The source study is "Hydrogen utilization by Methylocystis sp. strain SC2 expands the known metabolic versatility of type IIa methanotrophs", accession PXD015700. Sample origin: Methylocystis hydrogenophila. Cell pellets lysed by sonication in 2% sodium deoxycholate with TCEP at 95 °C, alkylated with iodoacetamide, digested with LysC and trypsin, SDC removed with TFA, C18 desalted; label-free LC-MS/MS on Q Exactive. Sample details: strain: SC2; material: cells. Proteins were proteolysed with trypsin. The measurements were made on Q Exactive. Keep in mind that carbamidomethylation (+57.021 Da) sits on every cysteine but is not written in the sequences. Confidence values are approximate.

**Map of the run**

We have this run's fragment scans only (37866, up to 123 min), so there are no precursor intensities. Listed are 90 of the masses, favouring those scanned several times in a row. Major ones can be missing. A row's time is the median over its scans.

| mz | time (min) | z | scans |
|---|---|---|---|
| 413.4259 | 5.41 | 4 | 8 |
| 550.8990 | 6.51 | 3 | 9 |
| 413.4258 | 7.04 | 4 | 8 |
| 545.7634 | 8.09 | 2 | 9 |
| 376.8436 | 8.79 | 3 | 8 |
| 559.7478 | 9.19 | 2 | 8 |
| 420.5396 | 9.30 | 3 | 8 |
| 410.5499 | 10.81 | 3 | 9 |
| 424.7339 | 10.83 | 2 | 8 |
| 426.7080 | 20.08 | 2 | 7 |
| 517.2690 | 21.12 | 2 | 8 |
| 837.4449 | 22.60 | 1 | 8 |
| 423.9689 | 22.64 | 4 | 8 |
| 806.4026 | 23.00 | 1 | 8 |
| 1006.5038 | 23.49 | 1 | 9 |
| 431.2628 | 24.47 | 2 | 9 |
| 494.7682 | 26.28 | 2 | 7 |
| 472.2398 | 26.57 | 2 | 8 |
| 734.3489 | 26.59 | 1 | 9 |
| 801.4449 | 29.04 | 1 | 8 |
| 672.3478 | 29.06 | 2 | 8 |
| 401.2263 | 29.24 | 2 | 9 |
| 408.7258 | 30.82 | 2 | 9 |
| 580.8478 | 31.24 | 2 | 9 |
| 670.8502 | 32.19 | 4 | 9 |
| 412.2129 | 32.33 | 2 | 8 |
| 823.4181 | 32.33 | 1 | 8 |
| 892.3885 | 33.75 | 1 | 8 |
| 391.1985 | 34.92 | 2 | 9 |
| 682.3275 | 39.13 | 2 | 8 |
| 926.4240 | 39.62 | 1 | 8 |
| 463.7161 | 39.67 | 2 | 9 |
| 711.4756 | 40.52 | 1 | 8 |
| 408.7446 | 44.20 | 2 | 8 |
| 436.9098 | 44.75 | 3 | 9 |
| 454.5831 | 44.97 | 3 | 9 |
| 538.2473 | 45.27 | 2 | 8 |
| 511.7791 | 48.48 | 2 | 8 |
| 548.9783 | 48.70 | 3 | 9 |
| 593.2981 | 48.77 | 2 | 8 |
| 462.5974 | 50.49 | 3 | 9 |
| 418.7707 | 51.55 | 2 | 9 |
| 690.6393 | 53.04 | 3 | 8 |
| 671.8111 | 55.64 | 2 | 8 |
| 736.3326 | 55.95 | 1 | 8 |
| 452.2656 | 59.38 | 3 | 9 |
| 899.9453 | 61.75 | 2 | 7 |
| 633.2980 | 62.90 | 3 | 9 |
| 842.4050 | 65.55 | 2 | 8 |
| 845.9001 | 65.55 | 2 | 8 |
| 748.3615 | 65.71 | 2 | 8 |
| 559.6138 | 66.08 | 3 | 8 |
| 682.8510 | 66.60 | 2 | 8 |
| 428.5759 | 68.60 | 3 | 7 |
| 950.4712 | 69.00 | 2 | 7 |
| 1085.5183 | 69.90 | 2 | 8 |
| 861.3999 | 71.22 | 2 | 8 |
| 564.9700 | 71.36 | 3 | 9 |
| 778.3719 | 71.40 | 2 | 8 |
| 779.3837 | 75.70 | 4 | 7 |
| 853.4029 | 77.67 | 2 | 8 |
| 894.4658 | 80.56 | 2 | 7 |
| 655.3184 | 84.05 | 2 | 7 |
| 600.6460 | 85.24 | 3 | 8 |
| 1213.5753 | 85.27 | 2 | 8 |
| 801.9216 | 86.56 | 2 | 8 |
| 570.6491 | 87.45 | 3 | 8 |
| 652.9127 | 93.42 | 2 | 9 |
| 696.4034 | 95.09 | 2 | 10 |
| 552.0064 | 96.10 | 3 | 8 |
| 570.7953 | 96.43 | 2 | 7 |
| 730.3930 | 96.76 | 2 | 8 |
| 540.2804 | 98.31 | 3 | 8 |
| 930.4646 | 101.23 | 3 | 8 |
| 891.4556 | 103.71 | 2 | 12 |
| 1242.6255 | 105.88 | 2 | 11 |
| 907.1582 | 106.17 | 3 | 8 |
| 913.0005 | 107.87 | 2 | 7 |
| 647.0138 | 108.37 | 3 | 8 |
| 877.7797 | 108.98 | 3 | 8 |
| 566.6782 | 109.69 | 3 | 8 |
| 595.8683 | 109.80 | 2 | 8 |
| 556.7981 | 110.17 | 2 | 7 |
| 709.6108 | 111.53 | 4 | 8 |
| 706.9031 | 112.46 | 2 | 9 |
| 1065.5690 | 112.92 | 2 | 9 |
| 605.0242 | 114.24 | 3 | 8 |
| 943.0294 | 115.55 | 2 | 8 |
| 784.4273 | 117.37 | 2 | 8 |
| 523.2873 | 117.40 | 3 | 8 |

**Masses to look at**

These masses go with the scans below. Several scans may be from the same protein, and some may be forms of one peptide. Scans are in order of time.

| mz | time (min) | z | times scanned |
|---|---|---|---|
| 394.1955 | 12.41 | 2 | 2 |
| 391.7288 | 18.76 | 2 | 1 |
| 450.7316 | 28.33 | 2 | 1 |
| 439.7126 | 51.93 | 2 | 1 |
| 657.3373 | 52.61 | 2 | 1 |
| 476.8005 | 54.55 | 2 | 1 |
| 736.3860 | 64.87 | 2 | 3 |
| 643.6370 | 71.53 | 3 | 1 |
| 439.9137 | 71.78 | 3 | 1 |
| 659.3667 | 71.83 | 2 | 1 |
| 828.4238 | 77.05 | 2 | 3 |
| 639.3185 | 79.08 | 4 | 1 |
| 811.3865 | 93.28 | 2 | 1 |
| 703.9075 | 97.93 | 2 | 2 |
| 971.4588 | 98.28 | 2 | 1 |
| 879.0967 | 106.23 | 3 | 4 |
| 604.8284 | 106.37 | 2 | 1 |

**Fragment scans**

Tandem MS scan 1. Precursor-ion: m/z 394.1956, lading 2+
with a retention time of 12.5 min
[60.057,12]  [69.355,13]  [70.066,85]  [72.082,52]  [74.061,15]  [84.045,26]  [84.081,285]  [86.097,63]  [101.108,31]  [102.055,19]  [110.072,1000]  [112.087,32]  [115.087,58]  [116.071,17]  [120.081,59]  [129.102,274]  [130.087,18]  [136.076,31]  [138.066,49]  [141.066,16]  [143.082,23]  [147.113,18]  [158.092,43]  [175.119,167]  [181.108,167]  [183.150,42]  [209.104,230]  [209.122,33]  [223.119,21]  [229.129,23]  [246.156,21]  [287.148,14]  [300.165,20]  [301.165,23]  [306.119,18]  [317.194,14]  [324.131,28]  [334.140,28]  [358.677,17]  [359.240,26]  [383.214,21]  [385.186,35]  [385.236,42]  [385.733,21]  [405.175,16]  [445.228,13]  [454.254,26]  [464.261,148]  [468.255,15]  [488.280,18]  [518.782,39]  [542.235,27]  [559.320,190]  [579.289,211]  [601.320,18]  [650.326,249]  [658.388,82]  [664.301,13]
Interpretation: HADFAAR - firm
Annotation: 175.119 [y1], 246.156 [y2], 317.194 [y3], 464.261 [y4], 579.289 [y5], 650.326 [y6], 209.104 [b2], 324.131 [b3], 542.235 [b5], 158.092 [y1-NH3], 229.129 [y2-NH3], 300.165 [y3-NH3], 306.119 [b3-H2O], 181.108 [a2], 385.186 [precursor-H2O^2+], 115.087 [internal AA-CO], 143.082 [internal AA], 334.140 [internal ADF], 405.175 [internal ADFA], 110.072 [H immonium], 112.087 [R-NH3 immonium], 120.081 [F immonium]

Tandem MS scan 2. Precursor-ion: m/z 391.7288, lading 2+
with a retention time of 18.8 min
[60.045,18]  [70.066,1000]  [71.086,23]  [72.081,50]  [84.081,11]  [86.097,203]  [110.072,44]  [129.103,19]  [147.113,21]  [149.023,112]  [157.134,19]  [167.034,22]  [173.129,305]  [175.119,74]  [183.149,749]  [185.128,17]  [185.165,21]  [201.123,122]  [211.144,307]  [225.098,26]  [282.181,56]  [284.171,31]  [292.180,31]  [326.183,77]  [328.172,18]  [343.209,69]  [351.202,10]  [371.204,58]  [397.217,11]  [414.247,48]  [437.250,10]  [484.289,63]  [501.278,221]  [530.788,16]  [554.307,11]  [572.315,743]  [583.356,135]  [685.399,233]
Interpretation: PLASAPAR - firm
Annotation: 175.119 [y1], 343.209 [y3], 414.247 [y4], 501.278 [y5], 572.315 [y6], 685.399 [y7], 211.144 [b2], 282.181 [b3], 326.183 [y3-NH3], 397.217 [y4-NH3], 554.307 [y6-H2O], 351.202 [b4-H2O], 183.149 [a2], 157.134 [internal LA-CO], 185.128 [internal LA], 60.045 [S immonium], 70.066 [P immonium], 86.097 [L/I immonium]

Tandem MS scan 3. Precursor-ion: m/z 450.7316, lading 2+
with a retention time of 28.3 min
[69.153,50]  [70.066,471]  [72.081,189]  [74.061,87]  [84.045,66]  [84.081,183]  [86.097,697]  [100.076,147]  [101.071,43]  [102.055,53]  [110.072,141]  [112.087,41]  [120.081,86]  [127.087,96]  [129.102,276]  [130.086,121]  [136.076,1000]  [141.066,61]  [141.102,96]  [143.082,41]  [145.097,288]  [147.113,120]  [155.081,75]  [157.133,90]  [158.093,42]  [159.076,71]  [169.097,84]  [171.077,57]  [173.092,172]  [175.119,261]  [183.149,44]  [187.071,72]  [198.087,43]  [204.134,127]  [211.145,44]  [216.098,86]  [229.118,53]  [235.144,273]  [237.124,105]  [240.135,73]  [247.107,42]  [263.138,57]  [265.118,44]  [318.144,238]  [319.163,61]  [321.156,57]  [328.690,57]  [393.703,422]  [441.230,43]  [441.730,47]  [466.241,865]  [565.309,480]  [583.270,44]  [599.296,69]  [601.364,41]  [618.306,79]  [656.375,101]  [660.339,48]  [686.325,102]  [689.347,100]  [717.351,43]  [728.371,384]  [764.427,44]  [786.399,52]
Interpretation: ATYVGAYR - firm
Annotation: 175.119 [y1], 466.241 [y4], 565.309 [y5], 728.371 [y6], 173.092 [b2], 158.093 [y1-NH3], 321.156 [y2-NH3], 155.081 [b2-H2O], 318.144 [b3-H2O], 145.097 [a2], 441.730 [precursor-H2O^2+], 235.144 [internal YV-CO], 237.124 [internal TY-CO], 247.107 [internal TY-H2O], 263.138 [internal YV], 265.118 [internal TY], 72.081 [V immonium], 74.061 [T immonium], 112.087 [R-NH3 immonium], 136.076 [Y immonium]
Probable co-eluting peptide: IPAGIEDGK (2+), giving 147.113 [y1], 204.134 [y2], 211.145 [b2], 319.163 [y3], 618.306 [y6], 689.347 [y7], 786.399 [y8]

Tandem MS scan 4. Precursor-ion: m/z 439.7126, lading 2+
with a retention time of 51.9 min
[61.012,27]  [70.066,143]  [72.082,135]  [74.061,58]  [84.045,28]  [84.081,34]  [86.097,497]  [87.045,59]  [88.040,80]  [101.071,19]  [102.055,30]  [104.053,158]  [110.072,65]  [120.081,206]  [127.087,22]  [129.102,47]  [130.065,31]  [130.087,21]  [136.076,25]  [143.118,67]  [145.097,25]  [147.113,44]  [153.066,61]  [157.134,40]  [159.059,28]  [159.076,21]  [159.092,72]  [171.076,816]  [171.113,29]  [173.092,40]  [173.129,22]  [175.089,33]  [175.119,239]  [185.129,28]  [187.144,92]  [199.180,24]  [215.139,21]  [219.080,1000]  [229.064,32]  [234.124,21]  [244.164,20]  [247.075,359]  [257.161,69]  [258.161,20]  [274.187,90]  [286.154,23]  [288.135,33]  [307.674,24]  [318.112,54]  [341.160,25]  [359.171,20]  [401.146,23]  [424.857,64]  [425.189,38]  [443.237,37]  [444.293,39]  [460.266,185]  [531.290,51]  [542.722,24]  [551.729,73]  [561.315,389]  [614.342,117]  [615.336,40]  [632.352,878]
Interpretation: DMATWVR - firm
Annotation: 175.119 [y1], 274.187 [y2], 460.266 [y3], 561.315 [y4], 632.352 [y5], 247.075 [b2], 318.112 [b3], 257.161 [y2-NH3], 443.237 [y3-NH3], 614.342 [y5-H2O], 307.674 [y5-H2O^2+], 229.064 [b2-H2O], 401.146 [b4-H2O], 88.040 [a1], 219.080 [a2], 145.097 [internal AT-CO], 173.092 [internal AT], 258.161 [internal WV-CO], 286.154 [internal WV], 288.135 [internal TW], 341.160 [internal ATW-H2O], 359.171 [internal ATW], 72.082 [V immonium], 74.061 [T immonium], 104.053 [M immonium], 159.092 [W immonium]

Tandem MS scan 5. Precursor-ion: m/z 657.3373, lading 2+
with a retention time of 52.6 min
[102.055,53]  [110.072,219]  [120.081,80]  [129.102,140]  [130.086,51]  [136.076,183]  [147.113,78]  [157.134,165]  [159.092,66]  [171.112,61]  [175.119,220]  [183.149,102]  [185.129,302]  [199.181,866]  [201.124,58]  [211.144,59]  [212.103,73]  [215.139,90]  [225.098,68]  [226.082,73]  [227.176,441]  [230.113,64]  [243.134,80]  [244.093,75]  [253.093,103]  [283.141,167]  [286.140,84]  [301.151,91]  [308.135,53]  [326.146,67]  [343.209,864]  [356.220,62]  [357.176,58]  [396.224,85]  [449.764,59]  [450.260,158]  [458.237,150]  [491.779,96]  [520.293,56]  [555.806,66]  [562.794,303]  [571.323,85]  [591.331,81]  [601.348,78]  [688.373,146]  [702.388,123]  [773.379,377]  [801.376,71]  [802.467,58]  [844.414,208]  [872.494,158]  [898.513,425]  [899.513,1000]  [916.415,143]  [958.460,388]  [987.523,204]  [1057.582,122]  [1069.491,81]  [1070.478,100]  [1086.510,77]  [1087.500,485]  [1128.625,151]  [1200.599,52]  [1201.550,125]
Interpretation: LLENADSLDPAR - firm
Annotation: 175.119 [y1], 343.209 [y3], 458.237 [y4], 571.323 [y5], 773.379 [y7], 844.414 [y8], 958.460 [y9], 1087.500 [y10], 227.176 [b2], 356.220 [b3], 1069.491 [y10-H2O], 1070.478 [y10-NH3], 199.181 [a2], 201.124 [internal SL], 215.139 [internal LE-CO], 226.082 [internal EN-H2O], 243.134 [internal LE], 244.093 [internal EN], 357.176 [internal LEN], 102.055 [E immonium]

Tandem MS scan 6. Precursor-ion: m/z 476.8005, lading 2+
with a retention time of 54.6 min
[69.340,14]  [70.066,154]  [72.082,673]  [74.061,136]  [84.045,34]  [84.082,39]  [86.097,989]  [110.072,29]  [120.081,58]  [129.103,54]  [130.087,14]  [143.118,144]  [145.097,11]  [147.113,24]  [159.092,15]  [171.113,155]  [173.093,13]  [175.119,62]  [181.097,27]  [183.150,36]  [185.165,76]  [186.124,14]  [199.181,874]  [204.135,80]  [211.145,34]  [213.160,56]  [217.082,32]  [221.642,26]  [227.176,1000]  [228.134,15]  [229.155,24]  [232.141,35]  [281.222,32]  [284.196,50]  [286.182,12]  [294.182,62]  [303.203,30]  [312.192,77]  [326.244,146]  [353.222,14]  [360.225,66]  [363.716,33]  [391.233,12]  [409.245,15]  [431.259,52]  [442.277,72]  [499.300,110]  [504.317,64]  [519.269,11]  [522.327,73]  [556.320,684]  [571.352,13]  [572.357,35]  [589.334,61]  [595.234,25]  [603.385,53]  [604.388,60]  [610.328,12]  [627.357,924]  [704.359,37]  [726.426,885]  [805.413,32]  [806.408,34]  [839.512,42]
Interpretation: LLVAGGPIGR - firm
Annotation: 175.119 [y1], 232.141 [y2], 442.277 [y4], 499.300 [y5], 556.320 [y6], 627.357 [y7], 726.426 [y8], 363.716 [y8^2+], 839.512 [y9], 227.176 [b2], 326.244 [b3], 610.328 [y7-NH3], 199.181 [a2], 143.118 [internal VA-CO], 171.113 [internal VA], 183.150 [internal PI-CO], 185.165 [internal LV-CO], 211.145 [internal PI], 213.160 [internal LV], 228.134 [internal VAG], 284.196 [internal LVA], 70.066 [P immonium], 72.082 [V immonium], 86.097 [L/I immonium]

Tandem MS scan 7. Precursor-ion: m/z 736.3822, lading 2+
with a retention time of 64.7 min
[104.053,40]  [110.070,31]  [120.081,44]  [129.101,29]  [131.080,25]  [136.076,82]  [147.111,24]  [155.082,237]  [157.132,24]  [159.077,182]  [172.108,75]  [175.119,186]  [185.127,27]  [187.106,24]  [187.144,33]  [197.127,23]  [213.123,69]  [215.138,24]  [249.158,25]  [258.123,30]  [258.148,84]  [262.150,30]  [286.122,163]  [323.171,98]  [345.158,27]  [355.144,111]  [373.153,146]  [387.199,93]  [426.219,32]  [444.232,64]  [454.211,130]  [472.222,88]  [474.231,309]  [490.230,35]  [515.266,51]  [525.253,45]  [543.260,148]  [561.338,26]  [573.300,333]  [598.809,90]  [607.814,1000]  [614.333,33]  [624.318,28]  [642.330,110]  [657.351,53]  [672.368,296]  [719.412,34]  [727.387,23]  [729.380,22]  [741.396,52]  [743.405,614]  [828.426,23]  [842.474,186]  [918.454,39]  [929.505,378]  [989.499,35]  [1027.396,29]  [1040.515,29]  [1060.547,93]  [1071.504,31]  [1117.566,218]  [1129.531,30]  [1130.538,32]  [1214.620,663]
Interpretation: TGVPGMSVAVVSPDR - firm
Annotation: 175.119 [y1], 387.199 [y3], 474.231 [y4], 573.300 [y5], 672.368 [y6], 743.405 [y7], 842.474 [y8], 929.505 [y9], 1060.547 [y10], 1117.566 [y11], 1214.620 [y12], 607.814 [y12^2+], 657.351 [y13^2+], 159.077 [b2], 258.148 [b3], 543.260 [b6], 598.809 [y12-H2O^2+], 525.253 [b6-H2O], 131.080 [a2], 515.266 [a6], 155.082 [internal PG], 187.106 [internal SV], 197.127 [internal VP], 286.122 [internal PGM], 373.153 [internal PGMS], 472.222 [internal PGMSV], 104.053 [M immonium]

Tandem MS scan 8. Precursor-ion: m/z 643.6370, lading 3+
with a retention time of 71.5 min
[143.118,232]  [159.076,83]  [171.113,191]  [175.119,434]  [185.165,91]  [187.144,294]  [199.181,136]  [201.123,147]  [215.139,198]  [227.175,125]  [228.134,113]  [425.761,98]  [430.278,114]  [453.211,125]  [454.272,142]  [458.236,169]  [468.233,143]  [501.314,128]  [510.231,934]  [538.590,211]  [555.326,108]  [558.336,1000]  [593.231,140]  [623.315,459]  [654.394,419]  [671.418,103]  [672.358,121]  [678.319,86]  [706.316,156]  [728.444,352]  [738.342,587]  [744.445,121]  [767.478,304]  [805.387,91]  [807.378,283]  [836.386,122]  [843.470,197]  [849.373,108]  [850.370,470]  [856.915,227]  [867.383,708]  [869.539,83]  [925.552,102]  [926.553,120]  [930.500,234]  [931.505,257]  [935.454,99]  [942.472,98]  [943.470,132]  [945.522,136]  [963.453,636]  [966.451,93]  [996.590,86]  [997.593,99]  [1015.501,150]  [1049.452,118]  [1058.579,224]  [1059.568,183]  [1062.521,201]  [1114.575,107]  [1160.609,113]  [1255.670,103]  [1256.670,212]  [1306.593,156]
Interpretation: SGLPDHAGDLVEDIGYDR - firm
Annotation: 175.119 [y1], 453.211 [y3], 510.231 [y4], 623.315 [y5], 738.342 [y6], 867.383 [y7], 966.451 [y8], 836.386 [y15^2+], 678.319 [b7], 850.370 [b9], 963.453 [b10], 1062.521 [b11], 1306.593 [b13], 849.373 [y7-H2O], 935.454 [a10], 593.231 [internal PDHAGD]

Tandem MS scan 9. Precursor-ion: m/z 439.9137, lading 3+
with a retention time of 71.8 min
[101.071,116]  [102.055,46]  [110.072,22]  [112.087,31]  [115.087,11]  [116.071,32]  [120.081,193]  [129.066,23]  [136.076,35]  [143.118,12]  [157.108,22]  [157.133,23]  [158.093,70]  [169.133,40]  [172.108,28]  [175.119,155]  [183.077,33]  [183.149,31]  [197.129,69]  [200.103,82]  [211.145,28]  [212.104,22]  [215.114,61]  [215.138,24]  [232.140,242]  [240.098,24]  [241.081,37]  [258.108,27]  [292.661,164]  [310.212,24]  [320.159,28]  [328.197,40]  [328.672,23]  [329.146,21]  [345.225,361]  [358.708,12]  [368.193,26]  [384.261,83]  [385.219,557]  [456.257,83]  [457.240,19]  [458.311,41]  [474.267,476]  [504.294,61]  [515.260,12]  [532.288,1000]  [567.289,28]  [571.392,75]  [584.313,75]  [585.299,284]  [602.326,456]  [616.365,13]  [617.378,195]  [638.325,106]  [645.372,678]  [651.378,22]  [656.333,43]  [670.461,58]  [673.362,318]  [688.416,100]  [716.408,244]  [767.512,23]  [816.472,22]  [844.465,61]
Interpretation: RLDFLAQELGR - firm
Annotation: 175.119 [y1], 232.140 [y2], 345.225 [y3], 474.267 [y4], 602.326 [y5], 673.362 [y6], 385.219 [b3], 532.288 [b4], 645.372 [b5], 716.408 [b6], 358.708 [b6^2+], 844.465 [b7], 157.108 [y1-H2O], 158.093 [y1-NH3], 215.114 [y2-NH3], 328.197 [y3-NH3], 456.257 [y4-H2O], 457.240 [y4-NH3], 584.313 [y5-H2O], 585.299 [y5-NH3], 292.661 [y5-H2O^2+], 656.333 [y6-NH3], 328.672 [y6-NH3^2+], 368.193 [b3-NH3], 515.260 [b4-NH3], 504.294 [a4], 617.378 [a5], 688.416 [a6], 816.472 [a7], 172.108 [internal AQ-CO], 200.103 [internal AQ], 240.098 [internal QE-H2O], 258.108 [internal QE], 329.146 [internal AQE], 101.071 [Q immonium], 102.055 [E immonium], 112.087 [R-NH3 immonium], 120.081 [F immonium]
Probable co-eluting peptide: IPVILVAR (2+), giving 211.145 [b2], 310.212 [b3], 458.311 [y4], 571.392 [y5], 670.461 [y6], 767.512 [y7]

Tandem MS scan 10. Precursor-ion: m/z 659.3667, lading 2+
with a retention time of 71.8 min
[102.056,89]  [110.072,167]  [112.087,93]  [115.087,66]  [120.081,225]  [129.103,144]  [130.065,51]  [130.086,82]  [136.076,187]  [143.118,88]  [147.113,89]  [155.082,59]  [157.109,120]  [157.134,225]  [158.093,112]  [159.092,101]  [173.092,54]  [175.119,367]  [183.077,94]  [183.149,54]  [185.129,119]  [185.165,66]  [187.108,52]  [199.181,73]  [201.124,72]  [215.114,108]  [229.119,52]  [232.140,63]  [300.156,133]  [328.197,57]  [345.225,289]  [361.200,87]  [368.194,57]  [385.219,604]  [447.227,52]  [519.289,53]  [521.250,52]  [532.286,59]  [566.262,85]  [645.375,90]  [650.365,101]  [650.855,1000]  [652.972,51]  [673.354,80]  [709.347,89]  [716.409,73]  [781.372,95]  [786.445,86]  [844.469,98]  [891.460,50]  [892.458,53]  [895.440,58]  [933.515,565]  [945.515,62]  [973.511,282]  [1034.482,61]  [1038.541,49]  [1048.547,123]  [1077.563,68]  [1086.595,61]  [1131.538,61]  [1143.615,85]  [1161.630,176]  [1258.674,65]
The same neutral mass as scan 9, at another charge and at about the same time. The peaks in common include scan 9's b3, b4, b5, b6, b7, y1, y2 and y3.
Interpretation: RLDFLAQELGR - firm
Annotation: 175.119 [y1], 232.140 [y2], 345.225 [y3], 786.445 [y7], 933.515 [y8], 1048.547 [y9], 1161.630 [y10], 385.219 [b3], 532.286 [b4], 645.375 [b5], 716.409 [b6], 844.469 [b7], 973.511 [b8], 1086.595 [b9], 1143.615 [b10], 157.109 [y1-H2O], 158.093 [y1-NH3], 215.114 [y2-NH3], 328.197 [y3-NH3], 368.194 [b3-NH3], 945.515 [a8], 650.365 [precursor-H2O^2+], 650.855 [precursor-NH3^2+], 157.134 [internal LA-CO], 185.129 [internal LA], 201.124 [internal LD-CO], 229.119 [internal LD], 300.156 [internal ELG], 447.227 [internal DFLA], 102.056 [E immonium], 112.087 [R-NH3 immonium], 120.081 [F immonium]

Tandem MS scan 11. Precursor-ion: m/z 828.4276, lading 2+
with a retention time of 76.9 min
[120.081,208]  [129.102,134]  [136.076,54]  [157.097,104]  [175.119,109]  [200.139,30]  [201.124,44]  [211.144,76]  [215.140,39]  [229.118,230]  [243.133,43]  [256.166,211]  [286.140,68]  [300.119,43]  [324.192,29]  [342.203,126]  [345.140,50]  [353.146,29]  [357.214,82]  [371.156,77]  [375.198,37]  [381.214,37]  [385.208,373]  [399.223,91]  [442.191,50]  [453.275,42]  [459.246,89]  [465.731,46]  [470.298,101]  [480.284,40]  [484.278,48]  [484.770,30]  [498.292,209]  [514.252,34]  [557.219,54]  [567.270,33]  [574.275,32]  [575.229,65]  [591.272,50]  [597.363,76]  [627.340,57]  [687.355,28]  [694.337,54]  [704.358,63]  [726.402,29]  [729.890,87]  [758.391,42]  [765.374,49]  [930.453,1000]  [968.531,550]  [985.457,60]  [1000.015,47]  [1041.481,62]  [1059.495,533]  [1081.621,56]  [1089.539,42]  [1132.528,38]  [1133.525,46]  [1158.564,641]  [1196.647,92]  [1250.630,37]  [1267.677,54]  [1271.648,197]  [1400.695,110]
Interpretation: GVVEIVEPELSEAER - firm
Annotation: 175.119 [y1], 375.198 [y3], 591.272 [y5], 704.358 [y6], 930.453 [y8], 465.731 [y8^2+], 1059.495 [y9], 1158.564 [y10], 1271.648 [y11], 1400.695 [y12], 157.097 [b2], 256.166 [b3], 385.208 [b4], 498.292 [b5], 597.363 [b6], 726.402 [b7], 1041.481 [y9-H2O], 480.284 [b5-H2O], 129.102 [a2], 357.214 [a4], 470.298 [a5], 201.124 [internal LS], 215.140 [internal EI-CO], 229.118 [internal VE], 243.133 [internal EI], 324.192 [internal VEI-H2O], 342.203 [internal VEI]
Probable co-eluting peptide: ETSAADIPLAIDHFR (2+), giving 459.246 [y3], 574.275 [y4], 575.229 [b6], 687.355 [y5], 758.391 [y6], 968.531 [y8], 1081.621 [y9], 1196.647 [y10], 1267.677 [y11]

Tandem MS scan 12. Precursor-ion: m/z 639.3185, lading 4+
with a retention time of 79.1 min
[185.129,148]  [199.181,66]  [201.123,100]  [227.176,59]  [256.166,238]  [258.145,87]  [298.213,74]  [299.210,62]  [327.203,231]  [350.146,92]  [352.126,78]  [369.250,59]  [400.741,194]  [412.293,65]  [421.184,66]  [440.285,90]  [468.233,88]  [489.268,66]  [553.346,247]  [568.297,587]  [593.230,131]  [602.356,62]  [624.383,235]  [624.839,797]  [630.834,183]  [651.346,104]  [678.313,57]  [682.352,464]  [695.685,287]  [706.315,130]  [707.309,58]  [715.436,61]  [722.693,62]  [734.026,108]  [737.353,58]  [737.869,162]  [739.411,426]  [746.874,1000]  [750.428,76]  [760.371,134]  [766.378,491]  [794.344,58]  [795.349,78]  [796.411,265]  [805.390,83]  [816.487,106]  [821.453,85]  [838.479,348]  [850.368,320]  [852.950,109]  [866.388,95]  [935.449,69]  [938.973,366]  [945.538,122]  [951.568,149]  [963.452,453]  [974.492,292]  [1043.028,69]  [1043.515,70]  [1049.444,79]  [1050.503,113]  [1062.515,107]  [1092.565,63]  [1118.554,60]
Compared with scan 8, the neutral mass is about 625.36 Da heavier. Recurring here: that scan's b9, b10 and b11.
Interpretation: SGLPDHAGDLVEDIGYDRNEIIR - firm
Annotation: 400.741 [y6^2+], 568.297 [y9^2+], 624.839 [y10^2+], 682.352 [y11^2+], 746.874 [y12^2+], 796.411 [y13^2+], 852.950 [y14^2+], 938.973 [y16^2+], 974.492 [y17^2+], 1043.028 [y18^2+], 695.685 [y18^3+], 734.026 [y19^3+], 766.378 [y20^3+], 258.145 [b3], 850.368 [b9], 963.452 [b10], 1062.515 [b11], 1118.554 [y9-NH3], 737.869 [y12-H2O^2+], 199.181 [internal II-CO], 227.176 [internal II], 350.146 [internal PDH], 421.184 [internal PDHA], 593.230 [internal PDHAGD]

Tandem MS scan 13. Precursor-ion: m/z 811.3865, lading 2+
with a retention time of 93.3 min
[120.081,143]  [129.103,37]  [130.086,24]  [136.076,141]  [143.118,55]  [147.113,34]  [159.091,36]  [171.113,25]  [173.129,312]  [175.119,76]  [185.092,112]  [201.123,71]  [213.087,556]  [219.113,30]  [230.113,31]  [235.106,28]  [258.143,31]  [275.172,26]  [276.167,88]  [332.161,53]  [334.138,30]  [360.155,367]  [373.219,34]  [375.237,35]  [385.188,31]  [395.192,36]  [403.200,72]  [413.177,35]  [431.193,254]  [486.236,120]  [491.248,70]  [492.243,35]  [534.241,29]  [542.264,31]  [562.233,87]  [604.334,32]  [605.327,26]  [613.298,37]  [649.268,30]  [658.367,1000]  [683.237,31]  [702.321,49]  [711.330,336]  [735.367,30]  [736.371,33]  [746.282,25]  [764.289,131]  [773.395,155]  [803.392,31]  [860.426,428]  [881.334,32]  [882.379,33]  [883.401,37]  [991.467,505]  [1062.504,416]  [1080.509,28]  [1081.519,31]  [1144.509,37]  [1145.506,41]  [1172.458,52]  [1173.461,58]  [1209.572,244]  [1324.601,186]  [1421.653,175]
Interpretation: SLPDFAMSDPWVTR - firm
Annotation: 175.119 [y1], 276.167 [y2], 375.237 [y3], 658.367 [y5], 773.395 [y6], 860.426 [y7], 991.467 [y8], 1062.504 [y9], 1209.572 [y10], 1324.601 [y11], 1421.653 [y12], 711.330 [y12^2+], 201.123 [b2], 702.321 [y12-H2O^2+], 395.192 [b4-H2O], 542.264 [b5-H2O], 613.298 [b6-H2O], 173.129 [a2], 185.092 [internal PD-CO], 213.087 [internal PD], 219.113 [internal FA], 334.138 [internal DFA], 360.155 [internal PDF], 431.193 [internal PDFA], 562.233 [internal PDFAM], 649.268 [internal PDFAMS], 120.081 [F immonium], 159.091 [W immonium]
Probable co-eluting peptide: TPHDEWDYAGINFM[Oxidation]MLSEQK (3+), giving 147.113 [y1], 275.172 [y2], 491.248 [y4], 604.334 [y5], 735.367 [y6], 1172.458 [b10]

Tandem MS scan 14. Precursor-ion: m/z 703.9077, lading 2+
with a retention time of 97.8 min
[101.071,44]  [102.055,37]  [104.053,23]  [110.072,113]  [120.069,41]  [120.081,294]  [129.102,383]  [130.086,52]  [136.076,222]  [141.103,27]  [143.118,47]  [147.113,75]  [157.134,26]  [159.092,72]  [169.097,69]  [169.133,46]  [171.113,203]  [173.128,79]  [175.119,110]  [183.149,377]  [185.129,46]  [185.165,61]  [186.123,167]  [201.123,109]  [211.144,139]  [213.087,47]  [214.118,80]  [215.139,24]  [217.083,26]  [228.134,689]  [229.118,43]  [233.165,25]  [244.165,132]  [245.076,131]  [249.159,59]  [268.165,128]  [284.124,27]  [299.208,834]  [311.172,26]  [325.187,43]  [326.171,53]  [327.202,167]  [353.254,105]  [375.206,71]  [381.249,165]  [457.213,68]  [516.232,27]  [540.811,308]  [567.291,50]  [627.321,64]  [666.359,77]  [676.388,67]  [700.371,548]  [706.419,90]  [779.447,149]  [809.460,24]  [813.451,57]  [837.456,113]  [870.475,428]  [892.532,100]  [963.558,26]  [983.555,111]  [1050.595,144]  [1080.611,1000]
Interpretation: IGGVPIGLPLDMPK - firm
Annotation: 147.113 [y1], 244.165 [y2], 375.206 [y3], 700.371 [y6], 813.451 [y7], 870.475 [y8], 983.555 [y9], 1080.611 [y10], 540.811 [y10^2+], 171.113 [b2], 228.134 [b3], 327.202 [b4], 129.102 [y1-H2O], 130.086 [y1-NH3], 143.118 [a2], 299.208 [a4], 183.149 [internal PI-CO], 201.123 [internal LD-CO], 211.144 [internal PI], 214.118 [internal GGV], 229.118 [internal LD], 268.165 [internal PIG], 311.172 [internal GGVP], 326.171 [internal PLD], 381.249 [internal PIGL], 457.213 [internal PLDM], 104.053 [M immonium]

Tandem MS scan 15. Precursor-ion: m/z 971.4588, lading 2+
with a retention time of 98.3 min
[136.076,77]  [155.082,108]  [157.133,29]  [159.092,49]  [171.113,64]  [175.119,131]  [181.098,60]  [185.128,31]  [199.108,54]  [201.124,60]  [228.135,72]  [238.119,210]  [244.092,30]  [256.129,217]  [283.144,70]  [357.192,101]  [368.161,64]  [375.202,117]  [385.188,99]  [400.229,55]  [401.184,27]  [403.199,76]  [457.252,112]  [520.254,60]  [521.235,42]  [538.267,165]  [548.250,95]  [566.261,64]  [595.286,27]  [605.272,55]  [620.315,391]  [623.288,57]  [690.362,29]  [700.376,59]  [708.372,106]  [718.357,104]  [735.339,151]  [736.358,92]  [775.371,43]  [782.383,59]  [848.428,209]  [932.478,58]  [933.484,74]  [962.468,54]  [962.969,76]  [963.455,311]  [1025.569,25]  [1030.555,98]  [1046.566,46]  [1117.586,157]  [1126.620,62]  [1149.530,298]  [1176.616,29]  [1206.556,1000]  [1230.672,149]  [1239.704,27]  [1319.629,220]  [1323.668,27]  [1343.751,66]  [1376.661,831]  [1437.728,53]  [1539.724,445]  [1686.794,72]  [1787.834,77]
Interpretation: GPTFYGLGWDIDYGGPAR - firm
Annotation: 175.119 [y1], 400.229 [y4], 457.252 [y5], 620.315 [y6], 735.339 [y7], 848.428 [y8], 963.455 [y9], 1149.530 [y10], 1206.556 [y11], 1319.629 [y12], 1376.661 [y13], 1539.724 [y14], 1686.794 [y15], 1787.834 [y16], 155.082 [b2], 256.129 [b3], 403.199 [b4], 566.261 [b5], 623.288 [b6], 238.119 [b3-H2O], 385.188 [b4-H2O], 548.250 [b5-H2O], 605.272 [b6-H2O], 718.357 [b7-H2O], 775.371 [b8-H2O], 228.135 [a3], 375.202 [a4], 538.267 [a5], 595.286 [a6], 171.113 [internal GL], 181.098 [internal PT-H2O], 199.108 [internal PT], 357.192 [internal LGW], 368.161 [internal FYG], 136.076 [Y immonium], 159.092 [W immonium]

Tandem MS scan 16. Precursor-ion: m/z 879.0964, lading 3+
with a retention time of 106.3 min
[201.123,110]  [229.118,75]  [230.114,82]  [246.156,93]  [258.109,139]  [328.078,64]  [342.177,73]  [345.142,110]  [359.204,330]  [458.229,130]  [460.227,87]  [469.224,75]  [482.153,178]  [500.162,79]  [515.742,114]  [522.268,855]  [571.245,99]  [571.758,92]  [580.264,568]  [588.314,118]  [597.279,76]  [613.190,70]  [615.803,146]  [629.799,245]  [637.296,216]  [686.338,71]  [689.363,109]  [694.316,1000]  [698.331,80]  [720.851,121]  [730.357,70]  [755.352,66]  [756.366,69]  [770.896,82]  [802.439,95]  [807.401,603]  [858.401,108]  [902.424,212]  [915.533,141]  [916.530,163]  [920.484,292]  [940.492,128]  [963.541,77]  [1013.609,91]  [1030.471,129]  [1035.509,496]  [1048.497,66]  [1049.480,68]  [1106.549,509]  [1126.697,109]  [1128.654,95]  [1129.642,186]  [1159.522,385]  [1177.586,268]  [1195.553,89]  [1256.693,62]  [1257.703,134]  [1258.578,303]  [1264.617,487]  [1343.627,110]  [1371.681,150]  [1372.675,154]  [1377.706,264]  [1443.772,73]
Interpretation: MSLHQTGFQEVLSAADLLGDYPSR - firm
Annotation: 359.204 [y3], 522.268 [y4], 637.296 [y5], 694.316 [y6], 807.401 [y7], 920.484 [y8], 1035.509 [y9], 1106.549 [y10], 1177.586 [y11], 1264.617 [y12], 1377.706 [y13], 469.224 [b4], 597.279 [b5], 698.331 [b6], 755.352 [b7], 902.424 [b8], 1030.471 [b9], 515.742 [b9^2+], 1159.522 [b10], 580.264 [b10^2+], 629.799 [b11^2+], 1371.681 [b12], 686.338 [b12^2+], 858.401 [b16^2+], 342.177 [y3-NH3], 720.851 [b13-H2O^2+], 756.366 [b14-H2O^2+], 201.123 [internal SL], 229.118 [internal EV], 230.114 [internal QT], 258.109 [internal QE], 345.142 [internal SAAD], 1372.675 [b12 isotope]

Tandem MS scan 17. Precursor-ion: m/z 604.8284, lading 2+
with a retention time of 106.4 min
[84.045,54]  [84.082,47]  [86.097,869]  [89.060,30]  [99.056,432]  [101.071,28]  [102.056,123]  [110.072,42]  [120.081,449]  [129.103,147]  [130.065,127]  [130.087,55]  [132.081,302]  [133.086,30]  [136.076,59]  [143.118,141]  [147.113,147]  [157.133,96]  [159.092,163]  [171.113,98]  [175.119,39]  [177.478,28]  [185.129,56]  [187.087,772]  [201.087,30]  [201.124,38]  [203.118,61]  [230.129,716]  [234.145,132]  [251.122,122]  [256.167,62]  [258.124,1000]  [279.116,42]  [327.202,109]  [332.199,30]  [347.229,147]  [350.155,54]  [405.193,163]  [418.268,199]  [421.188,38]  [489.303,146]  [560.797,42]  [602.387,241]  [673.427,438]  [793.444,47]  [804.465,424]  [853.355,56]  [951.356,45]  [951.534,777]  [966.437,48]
Interpretation: AWFMALAALSK - firm
Annotation: 147.113 [y1], 234.145 [y2], 347.229 [y3], 418.268 [y4], 489.303 [y5], 602.387 [y6], 673.427 [y7], 804.465 [y8], 951.534 [y9], 258.124 [b2], 405.193 [b3], 129.103 [y1-H2O], 130.087 [y1-NH3], 560.797 [y10-NH3^2+], 230.129 [a2], 157.133 [internal AL-CO], 185.129 [internal AL], 201.124 [internal LS], 251.122 [internal FM-CO], 256.167 [internal ALA], 279.116 [internal FM], 327.202 [internal ALAA], 350.155 [internal FMA], 84.082 [K-NH3 immonium], 86.097 [L/I immonium], 120.081 [F immonium], 159.092 [W immonium]

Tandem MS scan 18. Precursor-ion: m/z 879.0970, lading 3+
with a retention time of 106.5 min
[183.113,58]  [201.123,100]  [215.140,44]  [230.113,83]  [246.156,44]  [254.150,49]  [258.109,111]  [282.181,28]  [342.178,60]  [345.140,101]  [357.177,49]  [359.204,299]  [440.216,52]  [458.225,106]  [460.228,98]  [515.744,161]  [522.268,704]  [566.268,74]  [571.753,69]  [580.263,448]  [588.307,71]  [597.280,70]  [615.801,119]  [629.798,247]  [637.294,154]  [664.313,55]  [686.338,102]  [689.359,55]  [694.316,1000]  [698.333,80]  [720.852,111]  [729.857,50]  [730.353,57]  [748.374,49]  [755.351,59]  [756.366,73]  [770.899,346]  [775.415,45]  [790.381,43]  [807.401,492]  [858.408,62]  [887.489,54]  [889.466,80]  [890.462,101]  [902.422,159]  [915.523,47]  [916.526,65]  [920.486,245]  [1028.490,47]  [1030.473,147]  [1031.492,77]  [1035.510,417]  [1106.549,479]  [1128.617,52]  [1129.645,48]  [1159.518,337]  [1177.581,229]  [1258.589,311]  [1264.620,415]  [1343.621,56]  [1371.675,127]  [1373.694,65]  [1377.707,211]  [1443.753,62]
The same precursor as scan 16 and at about the same time. Shared peaks include scan 16's y6, y7, y8, y9, y10, y11, y12 and y13.
Interpretation: MSLHQTGFQEVLSAADLLGDYPSR - firm
Annotation: 359.204 [y3], 522.268 [y4], 637.294 [y5], 694.316 [y6], 807.401 [y7], 920.486 [y8], 1035.510 [y9], 1106.549 [y10], 1177.581 [y11], 1264.620 [y12], 1377.707 [y13], 689.359 [y13^2+], 597.280 [b5], 698.333 [b6], 755.351 [b7], 902.422 [b8], 1030.473 [b9], 515.744 [b9^2+], 1159.518 [b10], 580.263 [b10^2+], 1258.589 [b11], 629.798 [b11^2+], 1371.675 [b12], 686.338 [b12^2+], 729.857 [b13^2+], 858.408 [b16^2+], 342.178 [y3-NH3], 790.381 [y7-NH3], 571.753 [b10-NH3^2+], 720.852 [b13-H2O^2+], 756.366 [b14-H2O^2+], 183.113 [internal SL-H2O], 201.123 [internal SL], 230.113 [internal QT], 258.109 [internal QE], 345.140 [internal SAAD], 357.177 [internal QEV], 730.353 [b13^2+ isotope]

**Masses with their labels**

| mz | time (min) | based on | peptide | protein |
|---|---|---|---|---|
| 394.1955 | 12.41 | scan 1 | HADFAAR | a variant or close relative of Serine hydrolase (A0ABX6ECN0) |
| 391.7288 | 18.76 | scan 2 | PLASAPAR | Serine hydrolase (A0ABX6ECN0) |
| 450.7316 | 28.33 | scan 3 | ATYVGAYR | Serine hydrolase (A0ABX6ECN0) |
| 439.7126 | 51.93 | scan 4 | DMATWVR | Serine hydrolase (A0ABX6ECN0) |
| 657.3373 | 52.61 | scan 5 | LLENADSLDPAR | YicC family protein (A0ABX6EK42) |
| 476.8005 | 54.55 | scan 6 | LLVAGGPIGR | YicC family protein (A0ABX6EK42) |
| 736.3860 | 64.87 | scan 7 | TGVPGMSVAVVSPDR | Serine hydrolase (A0ABX6ECN0) |
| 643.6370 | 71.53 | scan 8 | SGLPDHAGDLVEDIGYDR | Serine hydrolase (A0ABX6ECN0) |
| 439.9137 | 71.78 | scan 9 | RLDFLAQELGR | YicC family protein (A0ABX6EK42) |
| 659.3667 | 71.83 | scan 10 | RLDFLAQELGR | YicC family protein (A0ABX6EK42) |
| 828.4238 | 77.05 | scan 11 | GVVEIVEPELSEAER | YicC family protein (A0ABX6EK42) |
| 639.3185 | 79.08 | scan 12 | SGLPDHAGDLVEDIGYDRNEIIR | Serine hydrolase (A0ABX6ECN0) |
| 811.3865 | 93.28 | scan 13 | SLPDFAMSDPWVTR | Serine hydrolase (A0ABX6ECN0) |
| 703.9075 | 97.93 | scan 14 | IGGVPIGLPLDMPK | hydrogenase (acceptor) (A0A3G8MB00) |
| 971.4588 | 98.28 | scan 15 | GPTFYGLGWDIDYGGPAR | Serine hydrolase (A0ABX6ECN0) |
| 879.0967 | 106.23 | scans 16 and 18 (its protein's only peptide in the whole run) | MSLHQTGFQEVLSAADLLGDYPSR | hybD (rests on one peptide) |
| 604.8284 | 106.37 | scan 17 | AWFMALAALSK | hydrogenase (acceptor) (A0A3G8MB00) |

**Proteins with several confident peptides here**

- Scans 1, 2, 3, 4, 7, 8, 12, 13 and 15: 9 peptides of Serine hydrolase (F7D13_00315, A0ABX6ECN0, Methylocystis rosea) or of its close relatives.
- Scans 5, 6, 9, 10 and 11: 4 peptides of YicC family protein (F7D13_09460, A0ABX6EK42, Methylocystis rosea). These scans cover residues 114-128, 197-208 and 239-259 of its 295 residues.
- Scans 14 and 17: 2 peptides of hydrogenase (acceptor) (EHO51_17465, A0A3G8MB00, Methylocystis rosea). These scans cover residues 283-307 of its 335 residues.